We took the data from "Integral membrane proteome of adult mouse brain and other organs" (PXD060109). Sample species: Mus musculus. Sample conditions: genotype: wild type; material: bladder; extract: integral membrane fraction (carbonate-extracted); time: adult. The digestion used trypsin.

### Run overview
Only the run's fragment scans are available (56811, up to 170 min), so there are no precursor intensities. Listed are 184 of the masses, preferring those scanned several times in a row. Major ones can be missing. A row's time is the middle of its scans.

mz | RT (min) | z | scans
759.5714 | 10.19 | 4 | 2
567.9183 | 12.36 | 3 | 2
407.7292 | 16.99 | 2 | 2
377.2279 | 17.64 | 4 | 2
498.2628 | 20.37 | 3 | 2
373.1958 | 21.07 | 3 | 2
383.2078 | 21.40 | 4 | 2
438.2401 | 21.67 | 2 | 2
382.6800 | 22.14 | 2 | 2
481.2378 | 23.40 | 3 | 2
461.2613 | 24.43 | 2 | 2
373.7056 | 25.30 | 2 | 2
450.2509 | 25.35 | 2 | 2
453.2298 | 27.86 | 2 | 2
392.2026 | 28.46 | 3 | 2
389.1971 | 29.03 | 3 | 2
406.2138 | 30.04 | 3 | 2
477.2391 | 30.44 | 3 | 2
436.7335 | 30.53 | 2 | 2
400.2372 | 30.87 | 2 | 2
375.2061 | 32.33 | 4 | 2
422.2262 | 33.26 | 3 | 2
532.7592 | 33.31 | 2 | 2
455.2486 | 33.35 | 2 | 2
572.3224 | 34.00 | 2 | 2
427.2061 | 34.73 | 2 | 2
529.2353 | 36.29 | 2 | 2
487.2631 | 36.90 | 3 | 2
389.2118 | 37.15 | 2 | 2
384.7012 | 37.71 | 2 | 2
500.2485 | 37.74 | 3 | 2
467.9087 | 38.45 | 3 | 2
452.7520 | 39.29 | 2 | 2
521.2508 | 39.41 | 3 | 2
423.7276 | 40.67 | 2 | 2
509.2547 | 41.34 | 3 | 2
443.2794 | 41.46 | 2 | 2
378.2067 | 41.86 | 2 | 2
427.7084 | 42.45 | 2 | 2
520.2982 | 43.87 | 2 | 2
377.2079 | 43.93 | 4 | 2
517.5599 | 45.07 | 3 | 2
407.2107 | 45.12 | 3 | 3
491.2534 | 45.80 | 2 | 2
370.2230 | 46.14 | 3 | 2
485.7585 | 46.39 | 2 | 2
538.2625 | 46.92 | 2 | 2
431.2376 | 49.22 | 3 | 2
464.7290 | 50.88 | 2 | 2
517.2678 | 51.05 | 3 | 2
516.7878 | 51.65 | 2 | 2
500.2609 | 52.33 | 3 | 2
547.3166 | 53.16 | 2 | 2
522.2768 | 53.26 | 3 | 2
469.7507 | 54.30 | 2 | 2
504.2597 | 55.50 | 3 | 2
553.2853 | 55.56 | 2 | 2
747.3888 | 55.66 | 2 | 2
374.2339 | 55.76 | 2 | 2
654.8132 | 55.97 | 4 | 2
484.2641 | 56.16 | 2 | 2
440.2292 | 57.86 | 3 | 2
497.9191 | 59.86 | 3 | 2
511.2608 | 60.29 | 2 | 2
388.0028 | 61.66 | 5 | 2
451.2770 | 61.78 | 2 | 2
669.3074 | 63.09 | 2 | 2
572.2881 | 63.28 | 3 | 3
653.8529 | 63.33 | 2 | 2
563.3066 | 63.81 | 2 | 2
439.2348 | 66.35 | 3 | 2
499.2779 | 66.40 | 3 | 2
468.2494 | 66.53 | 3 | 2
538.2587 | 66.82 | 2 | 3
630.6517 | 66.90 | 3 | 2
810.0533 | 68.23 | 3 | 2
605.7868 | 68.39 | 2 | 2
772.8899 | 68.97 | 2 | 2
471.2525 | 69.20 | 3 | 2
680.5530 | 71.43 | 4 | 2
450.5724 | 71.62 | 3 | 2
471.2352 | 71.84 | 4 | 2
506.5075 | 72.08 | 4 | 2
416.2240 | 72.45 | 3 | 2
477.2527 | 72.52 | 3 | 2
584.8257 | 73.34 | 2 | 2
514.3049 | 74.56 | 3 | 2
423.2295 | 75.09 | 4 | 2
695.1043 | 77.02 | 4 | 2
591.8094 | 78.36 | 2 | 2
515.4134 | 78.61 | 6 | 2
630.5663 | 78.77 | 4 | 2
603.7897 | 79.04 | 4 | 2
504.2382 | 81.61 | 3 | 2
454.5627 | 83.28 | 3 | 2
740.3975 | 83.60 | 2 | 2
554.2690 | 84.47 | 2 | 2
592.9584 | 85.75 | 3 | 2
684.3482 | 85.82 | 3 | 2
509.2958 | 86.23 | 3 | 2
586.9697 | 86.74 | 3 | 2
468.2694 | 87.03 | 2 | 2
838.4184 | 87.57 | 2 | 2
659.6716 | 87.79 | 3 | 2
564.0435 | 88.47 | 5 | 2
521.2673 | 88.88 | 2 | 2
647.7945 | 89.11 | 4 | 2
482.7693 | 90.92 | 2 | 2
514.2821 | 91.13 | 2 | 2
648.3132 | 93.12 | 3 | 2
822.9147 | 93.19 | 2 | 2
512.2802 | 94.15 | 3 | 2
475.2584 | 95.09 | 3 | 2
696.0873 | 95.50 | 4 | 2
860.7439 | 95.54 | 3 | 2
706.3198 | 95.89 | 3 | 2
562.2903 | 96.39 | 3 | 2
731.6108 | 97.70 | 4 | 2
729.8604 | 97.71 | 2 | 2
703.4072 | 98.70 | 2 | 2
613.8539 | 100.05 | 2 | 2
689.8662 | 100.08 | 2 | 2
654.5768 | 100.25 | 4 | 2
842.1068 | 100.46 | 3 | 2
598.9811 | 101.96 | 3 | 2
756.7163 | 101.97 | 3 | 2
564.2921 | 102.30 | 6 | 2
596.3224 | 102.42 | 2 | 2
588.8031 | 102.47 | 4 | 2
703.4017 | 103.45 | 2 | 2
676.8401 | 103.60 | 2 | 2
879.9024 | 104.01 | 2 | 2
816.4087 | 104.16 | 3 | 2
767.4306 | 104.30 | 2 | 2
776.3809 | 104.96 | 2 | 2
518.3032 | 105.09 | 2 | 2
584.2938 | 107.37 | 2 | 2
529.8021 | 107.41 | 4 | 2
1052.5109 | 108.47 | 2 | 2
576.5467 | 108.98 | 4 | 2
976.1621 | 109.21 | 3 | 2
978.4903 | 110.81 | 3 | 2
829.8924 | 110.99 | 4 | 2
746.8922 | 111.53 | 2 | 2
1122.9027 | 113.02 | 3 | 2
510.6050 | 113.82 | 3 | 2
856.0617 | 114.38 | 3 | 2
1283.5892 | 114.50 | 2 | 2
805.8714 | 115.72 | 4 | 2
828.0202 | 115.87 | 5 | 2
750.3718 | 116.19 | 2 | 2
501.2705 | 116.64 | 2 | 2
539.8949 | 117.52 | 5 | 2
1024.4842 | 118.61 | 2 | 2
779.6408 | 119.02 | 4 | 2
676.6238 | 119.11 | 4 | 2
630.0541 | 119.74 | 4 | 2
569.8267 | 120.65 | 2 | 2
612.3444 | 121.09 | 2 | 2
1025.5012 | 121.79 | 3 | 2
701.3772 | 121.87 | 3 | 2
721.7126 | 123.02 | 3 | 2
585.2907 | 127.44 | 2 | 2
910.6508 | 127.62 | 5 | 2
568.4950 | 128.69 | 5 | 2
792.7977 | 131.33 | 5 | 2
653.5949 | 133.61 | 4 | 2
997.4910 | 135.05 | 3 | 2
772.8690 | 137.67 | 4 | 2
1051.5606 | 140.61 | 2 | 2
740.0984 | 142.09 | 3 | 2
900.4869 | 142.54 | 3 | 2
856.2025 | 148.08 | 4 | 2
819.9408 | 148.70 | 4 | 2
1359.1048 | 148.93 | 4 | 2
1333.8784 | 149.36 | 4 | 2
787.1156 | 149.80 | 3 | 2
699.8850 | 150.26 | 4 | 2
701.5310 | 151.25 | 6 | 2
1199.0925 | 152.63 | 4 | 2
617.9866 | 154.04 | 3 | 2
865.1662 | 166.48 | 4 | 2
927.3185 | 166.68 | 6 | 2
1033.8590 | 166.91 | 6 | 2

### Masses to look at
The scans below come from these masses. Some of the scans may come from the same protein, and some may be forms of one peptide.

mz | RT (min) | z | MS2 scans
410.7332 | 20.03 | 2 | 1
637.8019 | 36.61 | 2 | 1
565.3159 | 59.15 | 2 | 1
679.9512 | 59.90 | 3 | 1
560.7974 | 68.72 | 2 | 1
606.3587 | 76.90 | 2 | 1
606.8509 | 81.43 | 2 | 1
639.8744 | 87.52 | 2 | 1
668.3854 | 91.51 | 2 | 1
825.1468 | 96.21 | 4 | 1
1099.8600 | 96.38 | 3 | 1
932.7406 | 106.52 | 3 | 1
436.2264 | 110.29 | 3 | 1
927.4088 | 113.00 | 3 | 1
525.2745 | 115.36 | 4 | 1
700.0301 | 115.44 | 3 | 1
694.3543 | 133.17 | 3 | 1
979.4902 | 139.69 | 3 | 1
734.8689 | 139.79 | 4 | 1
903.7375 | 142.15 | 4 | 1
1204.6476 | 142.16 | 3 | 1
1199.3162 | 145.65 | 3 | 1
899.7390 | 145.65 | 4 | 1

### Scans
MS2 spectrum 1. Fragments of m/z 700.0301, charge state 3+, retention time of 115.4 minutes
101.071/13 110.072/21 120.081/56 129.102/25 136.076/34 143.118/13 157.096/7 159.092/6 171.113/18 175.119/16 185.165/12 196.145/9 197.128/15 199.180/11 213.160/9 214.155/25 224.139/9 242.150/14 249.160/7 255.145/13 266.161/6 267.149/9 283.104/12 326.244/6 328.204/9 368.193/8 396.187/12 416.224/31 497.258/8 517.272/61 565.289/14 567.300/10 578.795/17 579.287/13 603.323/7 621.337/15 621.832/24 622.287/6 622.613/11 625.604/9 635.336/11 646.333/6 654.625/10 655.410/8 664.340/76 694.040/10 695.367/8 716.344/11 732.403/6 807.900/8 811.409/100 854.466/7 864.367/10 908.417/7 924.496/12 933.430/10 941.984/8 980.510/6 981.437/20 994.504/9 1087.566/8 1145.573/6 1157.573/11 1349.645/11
Peak assignments:
y1 175.119
y4 416.224
y5 517.272
y6 664.340
y7 811.409
y8 924.496
y11 1349.645
y13²⁺ 807.900
b2 242.150
b5 621.337
y2-NH3 255.145
y6-H2O 646.333
b2-H2O 224.139
b5-H2O 603.323
b6-NH3 732.403
b8-NH3 994.504
b8-H2O²⁺ 497.258
b9-H2O²⁺ 578.795
b9-NH3²⁺ 579.287
b10-H2O²⁺ 635.336
a1 101.071
a2 214.155
int(HK) 266.161
imm(H) 110.072
imm(F) 120.081
imm(Y) 136.076
Putative peptide: QLLEHKFDYIFFTGSPR, 99%

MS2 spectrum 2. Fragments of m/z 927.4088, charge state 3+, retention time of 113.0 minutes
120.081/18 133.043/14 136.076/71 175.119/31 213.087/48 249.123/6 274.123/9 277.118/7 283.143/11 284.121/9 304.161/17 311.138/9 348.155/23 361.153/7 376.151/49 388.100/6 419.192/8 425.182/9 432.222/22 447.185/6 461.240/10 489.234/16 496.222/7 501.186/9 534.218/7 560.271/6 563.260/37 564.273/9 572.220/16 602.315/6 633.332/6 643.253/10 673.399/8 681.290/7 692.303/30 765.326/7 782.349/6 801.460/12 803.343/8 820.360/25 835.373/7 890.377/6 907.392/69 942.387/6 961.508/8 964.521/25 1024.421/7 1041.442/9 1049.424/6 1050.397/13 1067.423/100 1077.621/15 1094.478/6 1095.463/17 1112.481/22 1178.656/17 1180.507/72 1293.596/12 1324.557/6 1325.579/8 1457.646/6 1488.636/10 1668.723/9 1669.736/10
Peak assignments:
y1 175.119
y2 304.161
y3 432.222
y4 563.260
y5 692.303
y6 820.360
y7 907.392
y8 1067.423
y8²⁺ 534.218
y9 1180.507
y10 1293.596
y13 1668.723
b2 311.138
b3 425.182
b4 496.222
b6 681.290
b7 782.349
b8 942.387
b9 1041.442
b10 1112.481
b12 1324.557
y6-NH3 803.343
y8-H2O 1049.424
y8-NH3 1050.397
b7-NH3 765.326
b9-NH3 1024.421
b10-H2O 1094.478
b10-NH3 1095.463
a2 283.143
int(PD) 213.087
int(LC[Carbamidomethyl]) 274.123
int(TC[Carbamidomethyl]V) 361.153
int(PDY) 376.151
int(APDY) 447.185
int(PDYI) 489.234
int(PDYIL) 602.315
imm(F) 120.081
imm(C(cam)) 133.043
imm(Y) 136.076
y13 iso1 1669.736
Putative peptide: YFNAGQTC[Carbamidomethyl]VAPDYILC[Carbamidomethyl]SQEMQER, 99%
Another precursor seems to contribute: FEDGDLTLYQSNAILR, charge 2, m/z 927.97; its peaks: b2 277.118, y6 673.399, y7 801.460, y8 964.521, y10 1178.656

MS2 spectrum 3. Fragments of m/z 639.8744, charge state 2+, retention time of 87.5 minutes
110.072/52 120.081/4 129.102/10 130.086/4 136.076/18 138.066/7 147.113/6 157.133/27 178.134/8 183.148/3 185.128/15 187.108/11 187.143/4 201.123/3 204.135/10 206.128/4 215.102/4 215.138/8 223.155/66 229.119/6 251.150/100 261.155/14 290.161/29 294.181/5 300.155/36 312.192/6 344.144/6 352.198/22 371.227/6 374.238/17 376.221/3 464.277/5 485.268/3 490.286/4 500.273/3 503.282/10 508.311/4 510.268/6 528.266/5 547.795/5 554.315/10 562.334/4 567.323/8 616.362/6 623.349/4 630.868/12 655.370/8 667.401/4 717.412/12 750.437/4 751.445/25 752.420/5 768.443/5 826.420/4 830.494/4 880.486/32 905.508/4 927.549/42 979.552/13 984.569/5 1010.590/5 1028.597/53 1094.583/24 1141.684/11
Peak assignments:
y1 147.113
y2 204.135
y3 261.155
y4 374.238
y5 503.282
y6 616.362
y7 717.412
y8 830.494
y9 927.549
y9²⁺ 464.277
y10 1028.597
y11 1141.684
b2 251.150
b3 352.198
b5 562.334
b8 905.508
y1-H2O 129.102
y1-NH3 130.086
y2-NH3 187.108
y5-H2O 485.268
y10-H2O 1010.590
a2 223.155
precursor-H2O²⁺ 630.868
int(LT-CO) 187.143
int(LT) 215.138
int(LTP-H2O) 294.181
int(ELG) 300.155
int(LTP) 312.192
int(PITLE) 554.315
int(PITLEL) 667.401
imm(H) 110.072
Putative peptide: HLTPITLELGGK, 99%

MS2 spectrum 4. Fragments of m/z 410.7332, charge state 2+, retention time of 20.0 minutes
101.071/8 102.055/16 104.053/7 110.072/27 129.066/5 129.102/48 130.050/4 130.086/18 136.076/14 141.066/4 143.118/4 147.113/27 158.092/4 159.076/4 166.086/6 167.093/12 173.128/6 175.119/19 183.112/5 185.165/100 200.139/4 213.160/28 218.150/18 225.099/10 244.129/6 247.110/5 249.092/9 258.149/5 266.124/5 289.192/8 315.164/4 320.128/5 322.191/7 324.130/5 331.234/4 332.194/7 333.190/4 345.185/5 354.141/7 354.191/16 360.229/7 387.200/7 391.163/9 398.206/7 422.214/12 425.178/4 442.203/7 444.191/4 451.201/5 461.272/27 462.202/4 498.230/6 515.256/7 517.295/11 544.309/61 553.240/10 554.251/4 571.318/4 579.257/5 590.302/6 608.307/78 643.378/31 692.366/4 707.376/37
Peak assignments:
y1 147.113
y2 218.150
y5 461.272
y6 608.307
y7 707.376
y7²⁺ 354.191
b2 213.160
y1-H2O 129.102
y1-NH3 130.086
y2-H2O 200.139
y6-CH4SO 544.309
y6-H2O 590.302
y7-CH4SO 643.378
y7-CH4SO²⁺ 322.191
y7-H2O²⁺ 345.185
a2 185.165
int(TAA) 244.129
int(VM[Oxidation]) 247.110
int(M[Oxidation]T) 249.092
int(TAAA) 315.164
int(M[Oxidation]TA) 320.128
int(M[Oxidation]TAA) 391.163
imm(M) 104.053
Putative peptide: IVM[Oxidation]TAAAK, 99%

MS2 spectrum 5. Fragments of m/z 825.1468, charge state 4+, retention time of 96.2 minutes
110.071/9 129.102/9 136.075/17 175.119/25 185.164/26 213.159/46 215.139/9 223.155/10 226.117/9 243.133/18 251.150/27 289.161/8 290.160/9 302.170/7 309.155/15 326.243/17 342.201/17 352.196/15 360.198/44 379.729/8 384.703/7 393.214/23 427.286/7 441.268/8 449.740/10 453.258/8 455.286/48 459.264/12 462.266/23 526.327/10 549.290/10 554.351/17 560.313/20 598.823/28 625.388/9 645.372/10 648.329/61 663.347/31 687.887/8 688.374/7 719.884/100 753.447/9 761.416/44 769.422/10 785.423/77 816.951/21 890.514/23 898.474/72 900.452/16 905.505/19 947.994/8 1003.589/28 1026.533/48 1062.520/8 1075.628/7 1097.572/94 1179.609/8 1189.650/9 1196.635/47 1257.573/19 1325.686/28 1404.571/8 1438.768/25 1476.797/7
Against scan 3, this peptide measures about 2018.82 Da heavier. Recurring here: scan 3's b2, b3 and b8.
Peak assignments:
y1 175.119
y2 289.161
y3 360.198
y4 459.264
y5 560.313
y6 688.374
y7 785.423
y7²⁺ 393.214
y8 900.452
y12 1404.571
b2 251.150
b3 352.196
b8 905.505
b8²⁺ 453.258
b10 1075.628
b13²⁺ 687.887
b19²⁺ 1062.520
y7-NH3²⁺ 384.703
b6-H2O 645.372
b7-H2O²⁺ 379.729
a2 223.155
imm(H) 110.071
imm(Y) 136.075
Putative peptide: HLTPITLELGGKNPC[Carbamidomethyl]YVDDNC[Carbamidomethyl]DPQTVANR, 99%

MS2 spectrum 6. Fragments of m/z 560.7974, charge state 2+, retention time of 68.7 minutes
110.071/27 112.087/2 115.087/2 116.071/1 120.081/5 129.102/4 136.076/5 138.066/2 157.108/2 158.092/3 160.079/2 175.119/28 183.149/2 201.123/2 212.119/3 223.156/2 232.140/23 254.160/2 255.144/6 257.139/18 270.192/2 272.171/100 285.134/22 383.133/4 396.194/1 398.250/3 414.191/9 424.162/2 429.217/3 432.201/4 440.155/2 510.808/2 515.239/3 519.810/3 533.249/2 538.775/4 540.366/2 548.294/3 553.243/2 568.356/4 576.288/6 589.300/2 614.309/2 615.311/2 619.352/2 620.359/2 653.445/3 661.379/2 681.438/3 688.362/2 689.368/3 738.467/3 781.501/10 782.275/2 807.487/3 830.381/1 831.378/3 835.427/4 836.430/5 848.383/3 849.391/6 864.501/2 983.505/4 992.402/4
Peak assignments:
y1 175.119
y2 232.140
y3 383.133
y4 440.155
y5 553.243
b2 270.192
b3 398.250
b5 568.356
b6 681.438
b7 738.467
y1-H2O 157.108
y1-NH3 158.092
a6 653.445
imm(R-NH3) 112.087
Putative peptide: RLQGLLGC[Trioxidation]GR, 90%

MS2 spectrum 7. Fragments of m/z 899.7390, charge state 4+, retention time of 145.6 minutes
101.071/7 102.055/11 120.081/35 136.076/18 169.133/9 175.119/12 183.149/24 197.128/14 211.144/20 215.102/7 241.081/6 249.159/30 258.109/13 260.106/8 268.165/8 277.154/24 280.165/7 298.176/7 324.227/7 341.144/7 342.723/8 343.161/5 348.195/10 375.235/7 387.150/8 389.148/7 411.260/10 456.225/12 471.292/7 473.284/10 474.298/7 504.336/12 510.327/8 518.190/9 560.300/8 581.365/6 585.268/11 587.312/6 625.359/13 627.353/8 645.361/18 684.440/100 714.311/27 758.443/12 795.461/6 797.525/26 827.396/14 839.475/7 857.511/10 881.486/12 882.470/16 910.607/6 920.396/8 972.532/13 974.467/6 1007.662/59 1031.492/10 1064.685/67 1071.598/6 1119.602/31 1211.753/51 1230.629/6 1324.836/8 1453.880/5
Peak assignments:
y1 175.119
y3 375.235
y4 474.298
y6 684.440
y6²⁺ 342.723
y7 797.525
y8 910.607
y9 1007.662
y9²⁺ 504.336
y10 1064.685
y11 1211.753
y12 1324.836
y13 1453.880
b2 277.154
b3 348.195
b6 645.361
b7 758.443
b8 857.511
b9 972.532
b10 1071.598
b6-H2O 627.353
a2 249.159
int(PV-CO) 169.133
int(PI-CO) 183.149
int(PV) 197.128
int(PI) 211.144
int(VD) 215.102
int(QE) 258.109
int(MQ) 260.106
int(GPI) 268.165
int(PTV-H2O) 280.165
int(PTV) 298.176
int(PIL) 324.227
int(DVQ) 343.161
int(QEE) 387.150
int(MQE) 389.148
int(PTVL) 411.260
int(PVMQ) 456.225
int(PTVLV) 510.327
int(MQEE) 518.190
int(PVMQE) 585.268
int(PTVLVD) 625.359
int(PVMQEE) 714.311
imm(Q) 101.071
imm(E) 102.055
imm(F) 120.081
imm(Y) 136.076
Putative peptide: YIAPTVLVDVQETEPVMQEEIFGPILPLVTVR, 99%

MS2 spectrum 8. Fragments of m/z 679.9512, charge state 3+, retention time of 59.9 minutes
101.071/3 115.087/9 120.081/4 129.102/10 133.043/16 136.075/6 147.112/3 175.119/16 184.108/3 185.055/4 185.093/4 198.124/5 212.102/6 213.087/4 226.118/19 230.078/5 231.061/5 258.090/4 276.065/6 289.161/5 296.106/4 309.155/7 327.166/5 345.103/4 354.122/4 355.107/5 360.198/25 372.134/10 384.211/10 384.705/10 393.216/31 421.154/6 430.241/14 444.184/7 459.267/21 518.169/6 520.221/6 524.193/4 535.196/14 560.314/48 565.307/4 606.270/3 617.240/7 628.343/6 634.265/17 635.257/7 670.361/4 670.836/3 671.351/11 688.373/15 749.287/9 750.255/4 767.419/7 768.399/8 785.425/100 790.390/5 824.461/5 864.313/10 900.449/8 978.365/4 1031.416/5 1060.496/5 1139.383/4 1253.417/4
Compared with scan 5, the neutral mass is about 1259.73 Da lighter. Shared peaks include that scan's y2, y3, y4, y5, y6, y7, y7²⁺ and y8.
Peak assignments:
y1 175.119
y2 289.161
y3 360.198
y4 459.267
y5 560.314
y6 688.373
y7 785.425
y7²⁺ 393.216
y8 900.449
b2 212.102
b3 372.134
b4 535.196
b5 634.265
b6 749.287
b7 864.313
b8 978.365
b10 1253.417
y6-H2O 670.361
y6-NH3 671.351
y7-H2O 767.419
y7-NH3 768.399
y7-H2O²⁺ 384.211
y7-NH3²⁺ 384.705
b3-H2O 354.122
b3-NH3 355.107
b4-NH3 518.169
b5-NH3 617.240
a2 184.108
a5 606.270
int(DP-CO) 185.093
int(PQ-CO) 198.124
int(DP) 213.087
int(PQ) 226.118
int(DN) 230.078
int(DD) 231.061
int(PC[Carbamidomethyl]) 258.090
int(C[Carbamidomethyl]D) 276.065
int(PQT-H2O) 309.155
int(PQT) 327.166
int(DDN) 345.103
int(PC[Carbamidomethyl]Y) 421.154
int(PC[Carbamidomethyl]YV) 520.221
imm(Q) 101.071
imm(C(cam)) 133.043
imm(Y) 136.075
Putative peptide: NPC[Carbamidomethyl]YVDDNC[Carbamidomethyl]DPQTVANR, 99%

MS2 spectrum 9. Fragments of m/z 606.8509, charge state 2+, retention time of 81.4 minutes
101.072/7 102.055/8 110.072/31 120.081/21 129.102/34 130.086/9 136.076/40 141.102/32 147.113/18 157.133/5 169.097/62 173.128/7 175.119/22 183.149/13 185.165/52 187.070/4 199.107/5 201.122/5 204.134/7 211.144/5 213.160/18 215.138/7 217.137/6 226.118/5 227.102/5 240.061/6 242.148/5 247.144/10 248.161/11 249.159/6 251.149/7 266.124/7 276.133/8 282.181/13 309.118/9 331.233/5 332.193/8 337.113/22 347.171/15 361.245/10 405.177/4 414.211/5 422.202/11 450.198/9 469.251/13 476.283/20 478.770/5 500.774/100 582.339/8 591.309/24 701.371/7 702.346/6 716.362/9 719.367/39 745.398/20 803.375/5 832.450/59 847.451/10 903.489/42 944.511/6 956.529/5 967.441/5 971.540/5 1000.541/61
Peak assignments:
y1 175.119
y4 476.283
y5 591.309
y6 719.367
y7 832.450
y8 903.489
y9 1000.541
y9²⁺ 500.774
b2 213.160
y6-NH3 702.346
a2 185.165
int(PA-CO) 141.102
int(PA) 169.097
int(SI-CO) 173.128
int(SI) 201.122
int(IT) 215.138
int(LQ) 242.148
int(PAL) 282.181
imm(Q) 101.072
Putative peptide: LVPALQN[Deamidated]SITR, 99%

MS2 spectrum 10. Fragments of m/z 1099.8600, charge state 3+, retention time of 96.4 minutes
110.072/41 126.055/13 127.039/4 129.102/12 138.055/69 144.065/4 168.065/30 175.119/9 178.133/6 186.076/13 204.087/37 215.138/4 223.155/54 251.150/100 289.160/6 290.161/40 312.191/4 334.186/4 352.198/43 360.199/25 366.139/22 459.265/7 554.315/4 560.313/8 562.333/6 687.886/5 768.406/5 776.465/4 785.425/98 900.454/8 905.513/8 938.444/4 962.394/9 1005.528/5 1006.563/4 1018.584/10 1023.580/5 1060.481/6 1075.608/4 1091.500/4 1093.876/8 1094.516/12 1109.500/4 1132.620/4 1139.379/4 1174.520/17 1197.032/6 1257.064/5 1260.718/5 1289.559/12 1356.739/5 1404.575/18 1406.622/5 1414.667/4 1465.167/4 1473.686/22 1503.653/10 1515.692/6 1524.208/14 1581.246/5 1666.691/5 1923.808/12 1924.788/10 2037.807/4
The same neutral mass as scan 5, at another charge and at about the same time. Recurring here: that scan's y1, y2, y3, y4, y5, y7, y8 and y12.
Peak assignments:
y1 175.119
y2 289.160
y3 360.199
y4 459.265
y5 560.313
y7 785.425
y8 900.454
y9 1060.481
y10 1174.520
y11 1289.559
y12 1404.575
y13 1503.653
y14 1666.691
y16 1923.808
y16²⁺ 962.394
y17 2037.807
y21²⁺ 1197.032
y26²⁺ 1473.686
y27²⁺ 1524.208
b2 251.150
b3 352.198
b5 562.333
b7 776.465
b8 905.513
b9 1018.584
b10 1075.608
b11 1132.620
b12 1260.718
b13²⁺ 687.886
b22²⁺ 1257.064
y7-NH3 768.406
y26-NH3²⁺ 1465.167
y27-NH3²⁺ 1515.692
b3-H2O 334.186
b13-H2O 1356.739
a2 223.155
int(LT) 215.138
int(LTP) 312.191
int(PITLE) 554.315
imm(H) 110.072
Putative peptide: HLTPITLELGGKNPC[Carbamidomethyl]YVDDNC[Carbamidomethyl]DPQTVANR, 99%

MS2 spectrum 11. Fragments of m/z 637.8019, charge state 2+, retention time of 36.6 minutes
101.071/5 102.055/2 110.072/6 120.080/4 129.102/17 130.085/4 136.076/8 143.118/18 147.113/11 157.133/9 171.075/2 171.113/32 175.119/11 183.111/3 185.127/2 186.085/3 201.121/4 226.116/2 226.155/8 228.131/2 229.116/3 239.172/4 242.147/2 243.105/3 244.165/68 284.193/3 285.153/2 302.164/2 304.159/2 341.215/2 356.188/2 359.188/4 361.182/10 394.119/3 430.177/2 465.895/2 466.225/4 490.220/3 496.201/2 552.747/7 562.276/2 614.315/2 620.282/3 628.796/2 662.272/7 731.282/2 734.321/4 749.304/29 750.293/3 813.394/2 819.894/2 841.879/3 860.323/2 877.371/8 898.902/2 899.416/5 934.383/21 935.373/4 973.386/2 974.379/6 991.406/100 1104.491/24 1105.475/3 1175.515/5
Peak assignments:
y1 175.119
y2 304.159
y3 361.182
y4 490.220
y5 662.272
y6 749.304
y7 877.371
y8 934.383
y9 991.406
y9²⁺ 496.201
y10 1104.491
y10²⁺ 552.747
y11 1175.515
b2 171.113
b3 284.193
b4 341.215
y6-H2O 731.282
y7-NH3 860.323
y7-H2O²⁺ 430.177
y9-H2O 973.386
y9-NH3 974.379
a2 143.118
precursor-H2O²⁺ 628.796
int(AI-CO) 157.133
int(AI) 185.127
int(GQ) 186.085
int(IGG) 228.131
int(AIG) 242.147
imm(Q) 101.071
imm(E) 102.055
Putative peptide: VAIGGQSD[Carbamidomethyl]EGER, 65%; else VAIGGQSDE[Carbamidomethyl]GER, 5%

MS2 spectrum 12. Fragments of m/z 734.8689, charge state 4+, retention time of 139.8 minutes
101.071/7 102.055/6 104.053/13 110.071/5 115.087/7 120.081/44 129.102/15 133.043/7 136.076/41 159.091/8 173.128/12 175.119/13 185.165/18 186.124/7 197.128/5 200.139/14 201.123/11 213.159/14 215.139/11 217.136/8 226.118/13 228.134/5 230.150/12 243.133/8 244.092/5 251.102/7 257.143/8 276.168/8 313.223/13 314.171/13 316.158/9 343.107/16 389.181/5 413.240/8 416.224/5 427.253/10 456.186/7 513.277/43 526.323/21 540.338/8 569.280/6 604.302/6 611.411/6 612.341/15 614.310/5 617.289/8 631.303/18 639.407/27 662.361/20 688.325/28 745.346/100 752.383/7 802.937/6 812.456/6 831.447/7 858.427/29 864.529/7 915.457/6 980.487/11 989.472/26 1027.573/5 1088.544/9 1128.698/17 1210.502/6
Peak assignments:
y1 175.119
y2 276.168
y5 631.303
y5²⁺ 316.158
y6 688.325
y7 745.346
y8 858.427
y9 989.472
y10 1088.544
b2 213.159
b4 413.240
b5 526.323
b6 639.407
b9 1027.573
a2 185.165
a6 611.411
int(EL-CO) 215.139
int(PQ) 226.118
int(LGG) 228.134
int(EL) 243.133
int(DQ) 244.092
int(LAE) 314.171
int(PQY) 389.181
int(LAEL) 427.253
int(PQYLD) 617.289
imm(Q) 101.071
imm(E) 102.055
imm(M) 104.053
imm(F) 120.081
imm(C(cam)) 133.043
imm(Y) 136.076
Putative peptide: VLAELLPQYLDQSC[Carbamidomethyl]FAVMLGGPEETR, 99%

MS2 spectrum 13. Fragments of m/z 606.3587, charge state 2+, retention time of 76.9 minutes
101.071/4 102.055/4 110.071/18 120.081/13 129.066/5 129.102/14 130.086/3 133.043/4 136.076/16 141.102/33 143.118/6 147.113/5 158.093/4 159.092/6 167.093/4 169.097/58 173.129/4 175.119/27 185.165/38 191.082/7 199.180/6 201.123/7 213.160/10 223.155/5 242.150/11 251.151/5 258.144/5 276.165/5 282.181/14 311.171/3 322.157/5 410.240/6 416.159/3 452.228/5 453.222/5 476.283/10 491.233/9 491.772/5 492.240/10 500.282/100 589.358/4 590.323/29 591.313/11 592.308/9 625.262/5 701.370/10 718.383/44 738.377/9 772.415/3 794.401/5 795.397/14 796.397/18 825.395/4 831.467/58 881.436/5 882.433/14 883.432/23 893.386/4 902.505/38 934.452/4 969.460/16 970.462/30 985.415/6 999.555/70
Compared with scan 9, this peptide measures about 0.98 Da lighter. Shared peaks include that scan's b2, y1 and y4. Moved by the same mass: that scan's y5 to 590.323, y6 to 718.383, y7 to 831.467, y8 to 902.505, y9 to 999.555.
Peak assignments:
y1 175.119
y2 276.165
y4 476.283
y5 590.323
y6 718.383
y7 831.467
y8 902.505
y9 999.555
y9²⁺ 500.282
b2 213.160
y1-NH3 158.093
y9-NH3²⁺ 491.772
a2 185.165
int(PA-CO) 141.102
int(PA) 169.097
int(SI-CO) 173.129
int(SI) 201.123
int(LQ) 242.150
int(PAL) 282.181
int(PALQ) 410.240
imm(Q) 101.071
Putative peptide: LVPALQNSITR, 99%

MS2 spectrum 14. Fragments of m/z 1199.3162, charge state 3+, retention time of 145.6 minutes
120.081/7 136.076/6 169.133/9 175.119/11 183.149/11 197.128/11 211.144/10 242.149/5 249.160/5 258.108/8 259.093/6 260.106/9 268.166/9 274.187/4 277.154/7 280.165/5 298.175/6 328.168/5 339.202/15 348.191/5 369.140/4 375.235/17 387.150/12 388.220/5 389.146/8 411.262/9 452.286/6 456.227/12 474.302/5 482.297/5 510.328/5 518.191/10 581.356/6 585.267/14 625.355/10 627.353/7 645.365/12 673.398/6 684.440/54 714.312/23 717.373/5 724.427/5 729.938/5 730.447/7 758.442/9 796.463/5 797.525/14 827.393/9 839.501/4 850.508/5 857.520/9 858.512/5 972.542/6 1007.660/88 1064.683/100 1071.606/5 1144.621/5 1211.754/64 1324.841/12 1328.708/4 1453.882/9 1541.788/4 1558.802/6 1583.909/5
The same neutral mass as scan 7, in a different charge state and at about the same time. The peaks in common include that scan's y4, y6, y7, y9, y10, y11, y12 and y13.
Peak assignments:
y1 175.119
y2 274.187
y3 375.235
y4 474.302
y6 684.440
y7 797.525
y9 1007.660
y10 1064.683
y11 1211.754
y12 1324.841
y13 1453.882
b2 277.154
b3 348.191
b6 645.365
b7 758.442
b8 857.520
b9 972.542
b10 1071.606
b12 1328.708
b14 1558.802
b6-H2O 627.353
b8-H2O 839.501
b14-NH3 1541.788
a2 249.160
a7 730.447
int(PV-CO) 169.133
int(PI-CO) 183.149
int(PV) 197.128
int(PI) 211.144
int(QE) 258.108
int(EE) 259.093
int(MQ) 260.106
int(GPI) 268.166
int(PTV-H2O) 280.165
int(PTV) 298.175
int(PVM) 328.168
int(QEE-H2O) 369.140
int(QEE) 387.150
int(MQE) 389.146
int(PTVL) 411.262
int(PVMQ) 456.227
int(PTVLV) 510.328
int(MQEE) 518.191
int(PVMQE) 585.267
int(PTVLVD) 625.355
int(PVMQEE) 714.312
imm(F) 120.081
imm(Y) 136.076
Putative peptide: YIAPTVLVDVQETEPVMQEEIFGPILPLVTVR, 99%

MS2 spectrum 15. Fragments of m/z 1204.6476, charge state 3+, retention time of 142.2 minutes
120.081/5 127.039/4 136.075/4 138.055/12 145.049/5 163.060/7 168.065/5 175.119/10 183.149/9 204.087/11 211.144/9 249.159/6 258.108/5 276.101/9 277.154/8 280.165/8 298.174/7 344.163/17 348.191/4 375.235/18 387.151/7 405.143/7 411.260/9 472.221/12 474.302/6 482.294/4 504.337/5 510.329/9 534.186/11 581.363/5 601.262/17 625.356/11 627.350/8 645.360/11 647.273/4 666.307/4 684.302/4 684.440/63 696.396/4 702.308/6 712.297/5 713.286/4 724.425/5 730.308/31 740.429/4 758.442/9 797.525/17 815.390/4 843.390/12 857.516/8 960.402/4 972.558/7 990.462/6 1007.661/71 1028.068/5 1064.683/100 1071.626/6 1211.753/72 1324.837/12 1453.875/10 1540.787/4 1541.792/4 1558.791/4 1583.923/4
Compared with scan 7, the neutral mass is about 15.99 Da heavier. The peaks in common include scan 7's y6, y7, y9, y9²⁺, y10, y11, y12 and y13.
Peak assignments:
y1 175.119
y3 375.235
y4 474.302
y6 684.440
y7 797.525
y9 1007.661
y9²⁺ 504.337
y10 1064.683
y11 1211.753
y12 1324.837
y13 1453.875
b2 277.154
b3 348.191
b6 645.360
b7 758.442
b8 857.516
b14 1558.791
b6-H2O 627.350
b7-H2O 740.429
b14-H2O 1540.787
a2 249.159
int(PI-CO) 183.149
int(PI) 211.144
int(QE) 258.108
int(M[Oxidation]Q) 276.101
int(PTV-H2O) 280.165
int(PTV) 298.174
int(PVM[Oxidation]) 344.163
int(QEE) 387.151
int(M[Oxidation]QE) 405.143
int(PTVL) 411.260
int(PVM[Oxidation]Q) 472.221
int(PTVLV) 510.329
int(M[Oxidation]QEE) 534.186
int(PVM[Oxidation]QE) 601.262
int(PTVLVD) 625.356
int(PVM[Oxidation]QEE) 730.308
imm(F) 120.081
imm(Y) 136.075
b14-H2O iso1 1541.792
Putative peptide: YIAPTVLVDVQETEPVM[Oxidation]QEEIFGPILPLVTVR, 99%

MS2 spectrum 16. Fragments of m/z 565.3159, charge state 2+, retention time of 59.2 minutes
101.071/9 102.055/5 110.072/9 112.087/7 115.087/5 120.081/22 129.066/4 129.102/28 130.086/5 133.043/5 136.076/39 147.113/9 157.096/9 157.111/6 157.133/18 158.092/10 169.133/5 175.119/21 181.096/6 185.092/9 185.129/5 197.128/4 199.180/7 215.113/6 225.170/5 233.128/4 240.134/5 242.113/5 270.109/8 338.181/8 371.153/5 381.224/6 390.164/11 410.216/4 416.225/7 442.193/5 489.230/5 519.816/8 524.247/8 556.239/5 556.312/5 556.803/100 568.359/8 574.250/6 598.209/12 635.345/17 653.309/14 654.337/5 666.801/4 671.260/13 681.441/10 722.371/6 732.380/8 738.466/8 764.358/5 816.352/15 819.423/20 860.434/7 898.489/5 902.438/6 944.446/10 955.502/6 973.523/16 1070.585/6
Relative to scan 6, this peptide measures about 9.04 Da heavier. Shared peaks include that scan's b5, b6, b7 and y1.
Peak assignments:
y1 175.119
y6²⁺ 338.181
y7 732.380
y8 860.434
y9 973.523
b5 568.359
b6 681.441
b7 738.466
b8 898.489
b9 955.502
y1-NH3 158.092
y2-NH3 215.113
b3-NH3 381.224
precursor-H2O²⁺ 556.312
precursor-NH3²⁺ 556.803
imm(Q) 101.071
imm(R-NH3) 112.087
imm(C(cam)) 133.043
Putative peptide: RLQGLLGC[Carbamidomethyl]GR, 99%

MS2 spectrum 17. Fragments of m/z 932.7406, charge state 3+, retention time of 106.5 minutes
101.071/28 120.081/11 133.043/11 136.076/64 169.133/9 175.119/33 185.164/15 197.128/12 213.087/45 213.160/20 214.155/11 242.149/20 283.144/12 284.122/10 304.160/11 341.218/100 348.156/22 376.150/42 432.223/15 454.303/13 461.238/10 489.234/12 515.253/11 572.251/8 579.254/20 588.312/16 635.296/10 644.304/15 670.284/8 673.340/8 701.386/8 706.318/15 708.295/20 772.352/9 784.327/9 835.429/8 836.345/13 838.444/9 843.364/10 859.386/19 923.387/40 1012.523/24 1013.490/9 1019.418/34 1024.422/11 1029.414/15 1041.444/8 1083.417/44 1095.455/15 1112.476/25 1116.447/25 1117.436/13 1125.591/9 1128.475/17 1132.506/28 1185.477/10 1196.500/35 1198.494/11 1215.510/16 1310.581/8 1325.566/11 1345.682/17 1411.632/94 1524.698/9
Compared with scan 2, this peptide measures about 16.00 Da heavier. The peaks in common include scan 2's b9, b10, y1, y2 and y3. Moved by the same mass: scan 2's y4 to 579.254, y5 to 708.295, y7 to 923.387, y8 to 1083.417, y9 to 1196.500.
Peak assignments:
y1 175.119
y2 304.160
y3 432.223
y4 579.254
y5 708.295
y7 923.387
y8 1083.417
y9 1196.500
b9 1041.444
b10 1112.476
y4-CH4SO 515.253
y6-CH4SO 772.352
y7-CH4SO 859.386
y8-CH4SO 1019.418
y9-CH4SO 1132.506
b9-NH3 1024.422
b10-NH3 1095.455
a2 283.144
int(APD) 284.122
int(PDY) 376.150
int(PDYI) 489.234
imm(Q) 101.071
imm(F) 120.081
imm(C(cam)) 133.043
imm(Y) 136.076
Putative peptide: YFNAGQTC[Carbamidomethyl]VAPDYILC[Carbamidomethyl]SQEM[Oxidation]QER, 99%
Another precursor seems to contribute: NWRDPDQTDGPGLGYLSSHIANVER, charge 3, m/z 933.11; its peaks: y5 588.312, y10 1125.591, b9 1128.475, y12 1345.682

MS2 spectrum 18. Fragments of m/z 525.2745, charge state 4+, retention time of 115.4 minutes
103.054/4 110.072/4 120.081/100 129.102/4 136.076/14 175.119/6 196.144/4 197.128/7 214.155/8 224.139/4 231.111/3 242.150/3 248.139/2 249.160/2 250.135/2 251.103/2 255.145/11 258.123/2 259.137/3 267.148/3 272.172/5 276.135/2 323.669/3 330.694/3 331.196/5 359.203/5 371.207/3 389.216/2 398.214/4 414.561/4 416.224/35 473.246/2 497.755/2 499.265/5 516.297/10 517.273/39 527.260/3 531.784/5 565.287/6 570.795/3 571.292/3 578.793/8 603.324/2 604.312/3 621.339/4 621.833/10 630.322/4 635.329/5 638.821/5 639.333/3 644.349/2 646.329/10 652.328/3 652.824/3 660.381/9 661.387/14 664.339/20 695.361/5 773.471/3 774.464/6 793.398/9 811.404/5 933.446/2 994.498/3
The same neutral mass as scan 1, in a different charge state and at about the same time. The peaks in common include that scan's b2, b5, y1, y4, y5, y6 and y7.
Peak assignments:
y1 175.119
y2 272.172
y3 359.203
y4 416.224
y5 517.273
y5²⁺ 259.137
y6 664.339
y7 811.404
b2 242.150
b5 621.339
b10²⁺ 644.349
y2-NH3 255.145
y4-H2O 398.214
y5-H2O 499.265
y5-H2O²⁺ 250.135
y6-H2O 646.329
y6-H2O²⁺ 323.669
y7-H2O 793.398
b2-H2O 224.139
b5-H2O 603.324
b5-NH3 604.312
b8-NH3 994.498
b8-NH3²⁺ 497.755
b9-H2O²⁺ 578.793
b10-H2O²⁺ 635.329
a2 214.155
int(YIFF) 571.292
imm(H) 110.072
imm(F) 120.081
imm(Y) 136.076
Putative peptide: QLLEHKFDYIFFTGSPR, 99%

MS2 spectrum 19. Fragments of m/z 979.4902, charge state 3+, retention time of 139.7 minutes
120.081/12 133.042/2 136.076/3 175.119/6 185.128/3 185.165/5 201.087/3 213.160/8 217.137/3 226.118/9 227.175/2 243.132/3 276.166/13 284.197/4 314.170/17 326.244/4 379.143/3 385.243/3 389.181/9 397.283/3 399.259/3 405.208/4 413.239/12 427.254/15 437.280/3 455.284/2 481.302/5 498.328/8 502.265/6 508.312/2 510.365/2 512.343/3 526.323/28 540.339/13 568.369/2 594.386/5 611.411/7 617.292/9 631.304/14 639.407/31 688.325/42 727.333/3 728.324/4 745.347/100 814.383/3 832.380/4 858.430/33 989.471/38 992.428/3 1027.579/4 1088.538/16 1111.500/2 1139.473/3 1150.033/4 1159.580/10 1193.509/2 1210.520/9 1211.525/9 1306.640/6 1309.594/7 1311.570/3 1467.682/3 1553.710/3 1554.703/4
The same neutral mass as scan 12, at another charge and at about the same time. Recurring here: scan 12's y1, y2, y5, y6, y7, y8, y9 and y10.
Peak assignments:
y1 175.119
y2 276.166
y3 405.208
y5 631.304
y6 688.325
y7 745.347
y8 858.430
y9 989.471
y10 1088.538
y11 1159.580
y12 1306.640
y14 1553.710
b2 213.160
b3 284.197
b4 413.239
b5 526.323
b6 639.407
b9 1027.579
y7-H2O 727.333
y7-NH3 728.324
y15-H2O²⁺ 832.380
b5-H2O 508.312
a2 185.165
a4 385.243
a5 498.328
a6 611.411
int(LA) 185.128
int(AE) 201.087
int(PQ) 226.118
int(LL) 227.175
int(EL) 243.132
int(LAE) 314.170
int(C[Carbamidomethyl]FA) 379.143
int(PQY) 389.181
int(LAEL) 427.254
int(LPQY) 502.265
int(PQYLD) 617.292
imm(F) 120.081
imm(C(cam)) 133.042
imm(Y) 136.076
y14 iso1 1554.703
Putative peptide: VLAELLPQYLDQSC[Carbamidomethyl]FAVMLGGPEETR, 99%

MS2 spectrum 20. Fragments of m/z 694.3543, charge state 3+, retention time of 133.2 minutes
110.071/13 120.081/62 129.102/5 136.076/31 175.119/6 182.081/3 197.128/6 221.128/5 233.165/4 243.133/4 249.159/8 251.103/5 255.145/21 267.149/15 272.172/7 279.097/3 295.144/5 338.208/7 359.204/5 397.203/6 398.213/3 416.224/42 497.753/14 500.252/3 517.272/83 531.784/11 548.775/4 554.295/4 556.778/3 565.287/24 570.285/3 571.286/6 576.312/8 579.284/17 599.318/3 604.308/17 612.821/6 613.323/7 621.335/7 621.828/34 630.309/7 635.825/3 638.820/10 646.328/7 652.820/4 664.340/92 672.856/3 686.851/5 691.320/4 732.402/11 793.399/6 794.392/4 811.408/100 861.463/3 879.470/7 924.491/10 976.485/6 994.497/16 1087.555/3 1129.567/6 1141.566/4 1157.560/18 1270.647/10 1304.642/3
Against scan 1, the neutral mass is about 17.03 Da lighter. Shared peaks include that scan's y1, y4, y5, y6, y7 and y8. Moved by the same mass: scan 1's b5 to 604.308.
Peak assignments:
y1 175.119
y2 272.172
y3 359.204
y4 416.224
y5 517.272
y6 664.340
y7 811.408
y8 924.491
y9 1087.555
b3 338.208
b5 604.308
b6 732.402
b7 879.470
b8 994.497
b8²⁺ 497.753
b9 1157.560
b9²⁺ 579.284
b10 1270.647
b10²⁺ 635.825
y2-NH3 255.145
y4-H2O 398.213
y6-H2O 646.328
y7-H2O 793.399
y7-H2O²⁺ 397.203
b7-H2O 861.463
b8-H2O 976.485
b9-H2O²⁺ 570.285
a2 197.128
a5 576.312
a9 1129.567
int(LE) 243.133
int(DY-CO) 251.103
int(FF-CO) 267.149
int(DY) 279.097
int(FF) 295.144
imm(H) 110.071
imm(F) 120.081
imm(Y) 136.076
Putative peptide: [Gln->pyro-Glu]-QLLEHKFDYIFFTGSPR, 99%

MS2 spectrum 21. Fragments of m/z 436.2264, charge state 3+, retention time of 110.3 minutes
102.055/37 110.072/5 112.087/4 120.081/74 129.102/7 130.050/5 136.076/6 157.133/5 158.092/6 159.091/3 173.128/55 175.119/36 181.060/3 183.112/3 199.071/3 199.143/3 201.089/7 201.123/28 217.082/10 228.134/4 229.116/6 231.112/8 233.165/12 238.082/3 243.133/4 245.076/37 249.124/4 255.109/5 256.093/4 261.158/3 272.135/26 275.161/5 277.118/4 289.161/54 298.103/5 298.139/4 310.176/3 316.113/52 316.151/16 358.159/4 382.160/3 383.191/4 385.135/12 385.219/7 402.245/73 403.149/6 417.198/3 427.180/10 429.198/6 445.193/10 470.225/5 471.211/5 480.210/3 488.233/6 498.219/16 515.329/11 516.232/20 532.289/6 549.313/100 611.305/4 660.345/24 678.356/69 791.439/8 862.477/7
Peak assignments:
y1 175.119
y2 289.161
y3 402.245
y4 549.313
y4²⁺ 275.161
y5 678.356
y6 791.439
y7 862.477
b2 201.123
b3 316.151
b4 445.193
b5 516.232
y1-NH3 158.092
y2-NH3 272.135
y3-NH3 385.219
y4-NH3 532.289
y5-H2O 660.345
b2-H2O 183.112
b3-H2O 298.139
b4-H2O 427.180
b5-H2O 498.219
b6-H2O 611.305
a2 173.128
a4 417.198
a5 488.233
int(DE-CO) 217.082
int(IN) 228.134
int(LD) 229.116
int(FI-CO) 233.165
int(IE) 243.133
int(DE) 245.076
int(EF-CO) 249.124
int(FI) 261.158
int(EF) 277.118
int(DEA-H2O) 298.103
int(DEA) 316.113
int(LDE) 358.159
int(LDEA) 429.198
imm(E) 102.055
imm(R-NH3) 112.087
imm(F) 120.081
Putative peptide: SLDEAIEFINR, 99%

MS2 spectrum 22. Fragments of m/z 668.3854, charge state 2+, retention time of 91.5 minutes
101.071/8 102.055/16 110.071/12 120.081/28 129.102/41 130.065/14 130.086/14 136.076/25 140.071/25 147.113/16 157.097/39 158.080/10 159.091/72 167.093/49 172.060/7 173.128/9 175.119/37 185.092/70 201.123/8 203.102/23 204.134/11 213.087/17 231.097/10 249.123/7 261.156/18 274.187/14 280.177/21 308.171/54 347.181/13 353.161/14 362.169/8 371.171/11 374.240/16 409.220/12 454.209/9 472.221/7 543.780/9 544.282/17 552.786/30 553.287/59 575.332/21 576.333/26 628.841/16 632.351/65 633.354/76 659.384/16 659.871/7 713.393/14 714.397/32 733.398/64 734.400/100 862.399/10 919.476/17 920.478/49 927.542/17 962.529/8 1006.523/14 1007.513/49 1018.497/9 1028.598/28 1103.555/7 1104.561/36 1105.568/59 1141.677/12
Relative to scan 3, this peptide measures about 57.02 Da heavier. The peaks in common include that scan's y1, y2, y3, y4, y9, y10 and y11. Moved by the same mass: that scan's b2 to 308.171, b3 to 409.220, b8 to 962.529.
Peak assignments:
y1 147.113
y2 204.134
y3 261.156
y4 374.240
y9 927.542
y10 1028.598
y11 1141.677
b2 308.171
b3 409.220
b8 962.529
y1-H2O 129.102
y1-NH3 130.086
a1 167.093
a2 280.177
precursor-H2O²⁺ 659.384
precursor-NH3²⁺ 659.871
imm(E) 102.055
imm(H) 110.071
Putative peptide: H[Carbamidomethyl]LTPITLELGGK, 75%; else [Carbamidomethyl]-HLTPITLELGGK, 10%

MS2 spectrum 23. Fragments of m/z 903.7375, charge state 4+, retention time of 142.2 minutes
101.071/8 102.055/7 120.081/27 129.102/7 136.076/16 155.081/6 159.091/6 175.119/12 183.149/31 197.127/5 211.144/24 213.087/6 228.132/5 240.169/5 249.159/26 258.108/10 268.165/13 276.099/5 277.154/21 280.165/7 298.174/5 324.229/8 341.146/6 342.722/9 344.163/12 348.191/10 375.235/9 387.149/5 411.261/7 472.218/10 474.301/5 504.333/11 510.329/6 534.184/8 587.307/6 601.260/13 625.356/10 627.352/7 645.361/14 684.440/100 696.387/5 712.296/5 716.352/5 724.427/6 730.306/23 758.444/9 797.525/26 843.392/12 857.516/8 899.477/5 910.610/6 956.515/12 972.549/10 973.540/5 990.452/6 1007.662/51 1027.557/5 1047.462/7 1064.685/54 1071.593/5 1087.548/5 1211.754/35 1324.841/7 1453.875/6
The same neutral mass as scan 15, at another charge and at about the same time. Shared peaks include scan 15's y6, y7, y9, y9²⁺, y10, y11, y12 and y13.
Peak assignments:
y1 175.119
y3 375.235
y4 474.301
y6 684.440
y6²⁺ 342.722
y7 797.525
y8 910.610
y9 1007.662
y9²⁺ 504.333
y10 1064.685
y11 1211.754
y12 1324.841
y13 1453.875
b2 277.154
b3 348.191
b6 645.361
b7 758.444
b8 857.516
b9 972.549
b6-H2O 627.352
a2 249.159
precursor-NH3⁴⁺ 899.477
int(GP) 155.081
int(PI-CO) 183.149
int(PV) 197.127
int(PI) 211.144
int(VQ) 228.132
int(QE) 258.108
int(GPI) 268.165
int(M[Oxidation]Q) 276.099
int(PTV-H2O) 280.165
int(PTV) 298.174
int(PIL) 324.229
int(PVM[Oxidation]) 344.163
int(QEE) 387.149
int(PTVL) 411.261
int(PTVLV) 510.329
int(M[Oxidation]QEE) 534.184
int(PTVLVD) 625.356
int(PVM[Oxidation]QEE) 730.306
imm(Q) 101.071
imm(E) 102.055
imm(F) 120.081
imm(Y) 136.076
Putative peptide: YIAPTVLVDVQETEPVM[Oxidation]QEEIFGPILPLVTVR, 99%

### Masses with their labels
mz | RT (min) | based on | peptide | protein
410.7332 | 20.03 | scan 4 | IVM[Oxidation]TAAAK | Aldh3b2 (or a close relative)
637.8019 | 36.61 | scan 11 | VAIGGQSD[Carbamidomethyl]EGER (uncertain) | Aldh3b2 (or a close relative), if the peptide is right
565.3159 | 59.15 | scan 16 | RLQGLLGC[Carbamidomethyl]GR | Aldh3b2 (or a close relative)
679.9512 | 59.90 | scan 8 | NPC[Carbamidomethyl]YVDDNC[Carbamidomethyl]DPQTVANR | Aldh3b2 (or a close relative)
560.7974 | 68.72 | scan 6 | RLQGLLGC[Trioxidation]GR | Aldh3b2 (or a close relative)
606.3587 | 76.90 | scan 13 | LVPALQNSITR | Aldh3b2
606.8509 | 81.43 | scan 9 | LVPALQN[Deamidated]SITR | Aldh3b2
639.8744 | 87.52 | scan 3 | HLTPITLELGGK | Aldh3b2 (or a close relative)
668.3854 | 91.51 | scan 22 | H[Carbamidomethyl]LTPITLELGGK (site uncertain) | Aldh3b2 (or a close relative)
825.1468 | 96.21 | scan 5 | HLTPITLELGGKNPC[Carbamidomethyl]YVDDNC[Carbamidomethyl]DPQTVANR | Aldh3b2 (or a close relative)
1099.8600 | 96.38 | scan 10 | HLTPITLELGGKNPC[Carbamidomethyl]YVDDNC[Carbamidomethyl]DPQTVANR | Aldh3b2 (or a close relative)
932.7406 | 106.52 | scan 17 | YFNAGQTC[Carbamidomethyl]VAPDYILC[Carbamidomethyl]SQEM[Oxidation]QER | Aldh3b2 (or a close relative)
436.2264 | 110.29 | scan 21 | SLDEAIEFINR | Aldh3b2
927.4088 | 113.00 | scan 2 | YFNAGQTC[Carbamidomethyl]VAPDYILC[Carbamidomethyl]SQEMQER | Aldh3b2 (or a close relative)
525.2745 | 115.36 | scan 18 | QLLEHKFDYIFFTGSPR | Aldh3b2 (or a close relative)
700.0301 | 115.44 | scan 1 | QLLEHKFDYIFFTGSPR | Aldh3b2 (or a close relative)
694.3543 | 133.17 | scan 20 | [Gln->pyro-Glu]-QLLEHKFDYIFFTGSPR | Aldh3b2 (or a close relative)
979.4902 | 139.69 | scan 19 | VLAELLPQYLDQSC[Carbamidomethyl]FAVMLGGPEETR | Aldh3b2
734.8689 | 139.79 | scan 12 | VLAELLPQYLDQSC[Carbamidomethyl]FAVMLGGPEETR | Aldh3b2
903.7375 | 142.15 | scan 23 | YIAPTVLVDVQETEPVM[Oxidation]QEEIFGPILPLVTVR | Aldh3b2 (or a close relative)
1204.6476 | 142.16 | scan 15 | YIAPTVLVDVQETEPVM[Oxidation]QEEIFGPILPLVTVR | Aldh3b2 (or a close relative)
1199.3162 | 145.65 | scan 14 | YIAPTVLVDVQETEPVMQEEIFGPILPLVTVR | Aldh3b2 (or a close relative)
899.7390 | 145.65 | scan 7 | YIAPTVLVDVQETEPVMQEEIFGPILPLVTVR | Aldh3b2 (or a close relative)

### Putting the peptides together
- Scans 1, 2, 3, 4, 5, 6, 7, 8, 9, 10, 12, 13, 14, 15, 16, 17, 18, 19, 20, 21, 22 and 23: 11 peptides of Aldehyde dehydrogenase family 3 member B2 (Aldh3b2, E9Q3E1). These scans cover residues 162-204, 208-244, 250-283, 306-315 and 328-370 of its 479 residues. 8 of the peptides could also come from a close relative. Scan 11 may belong here too.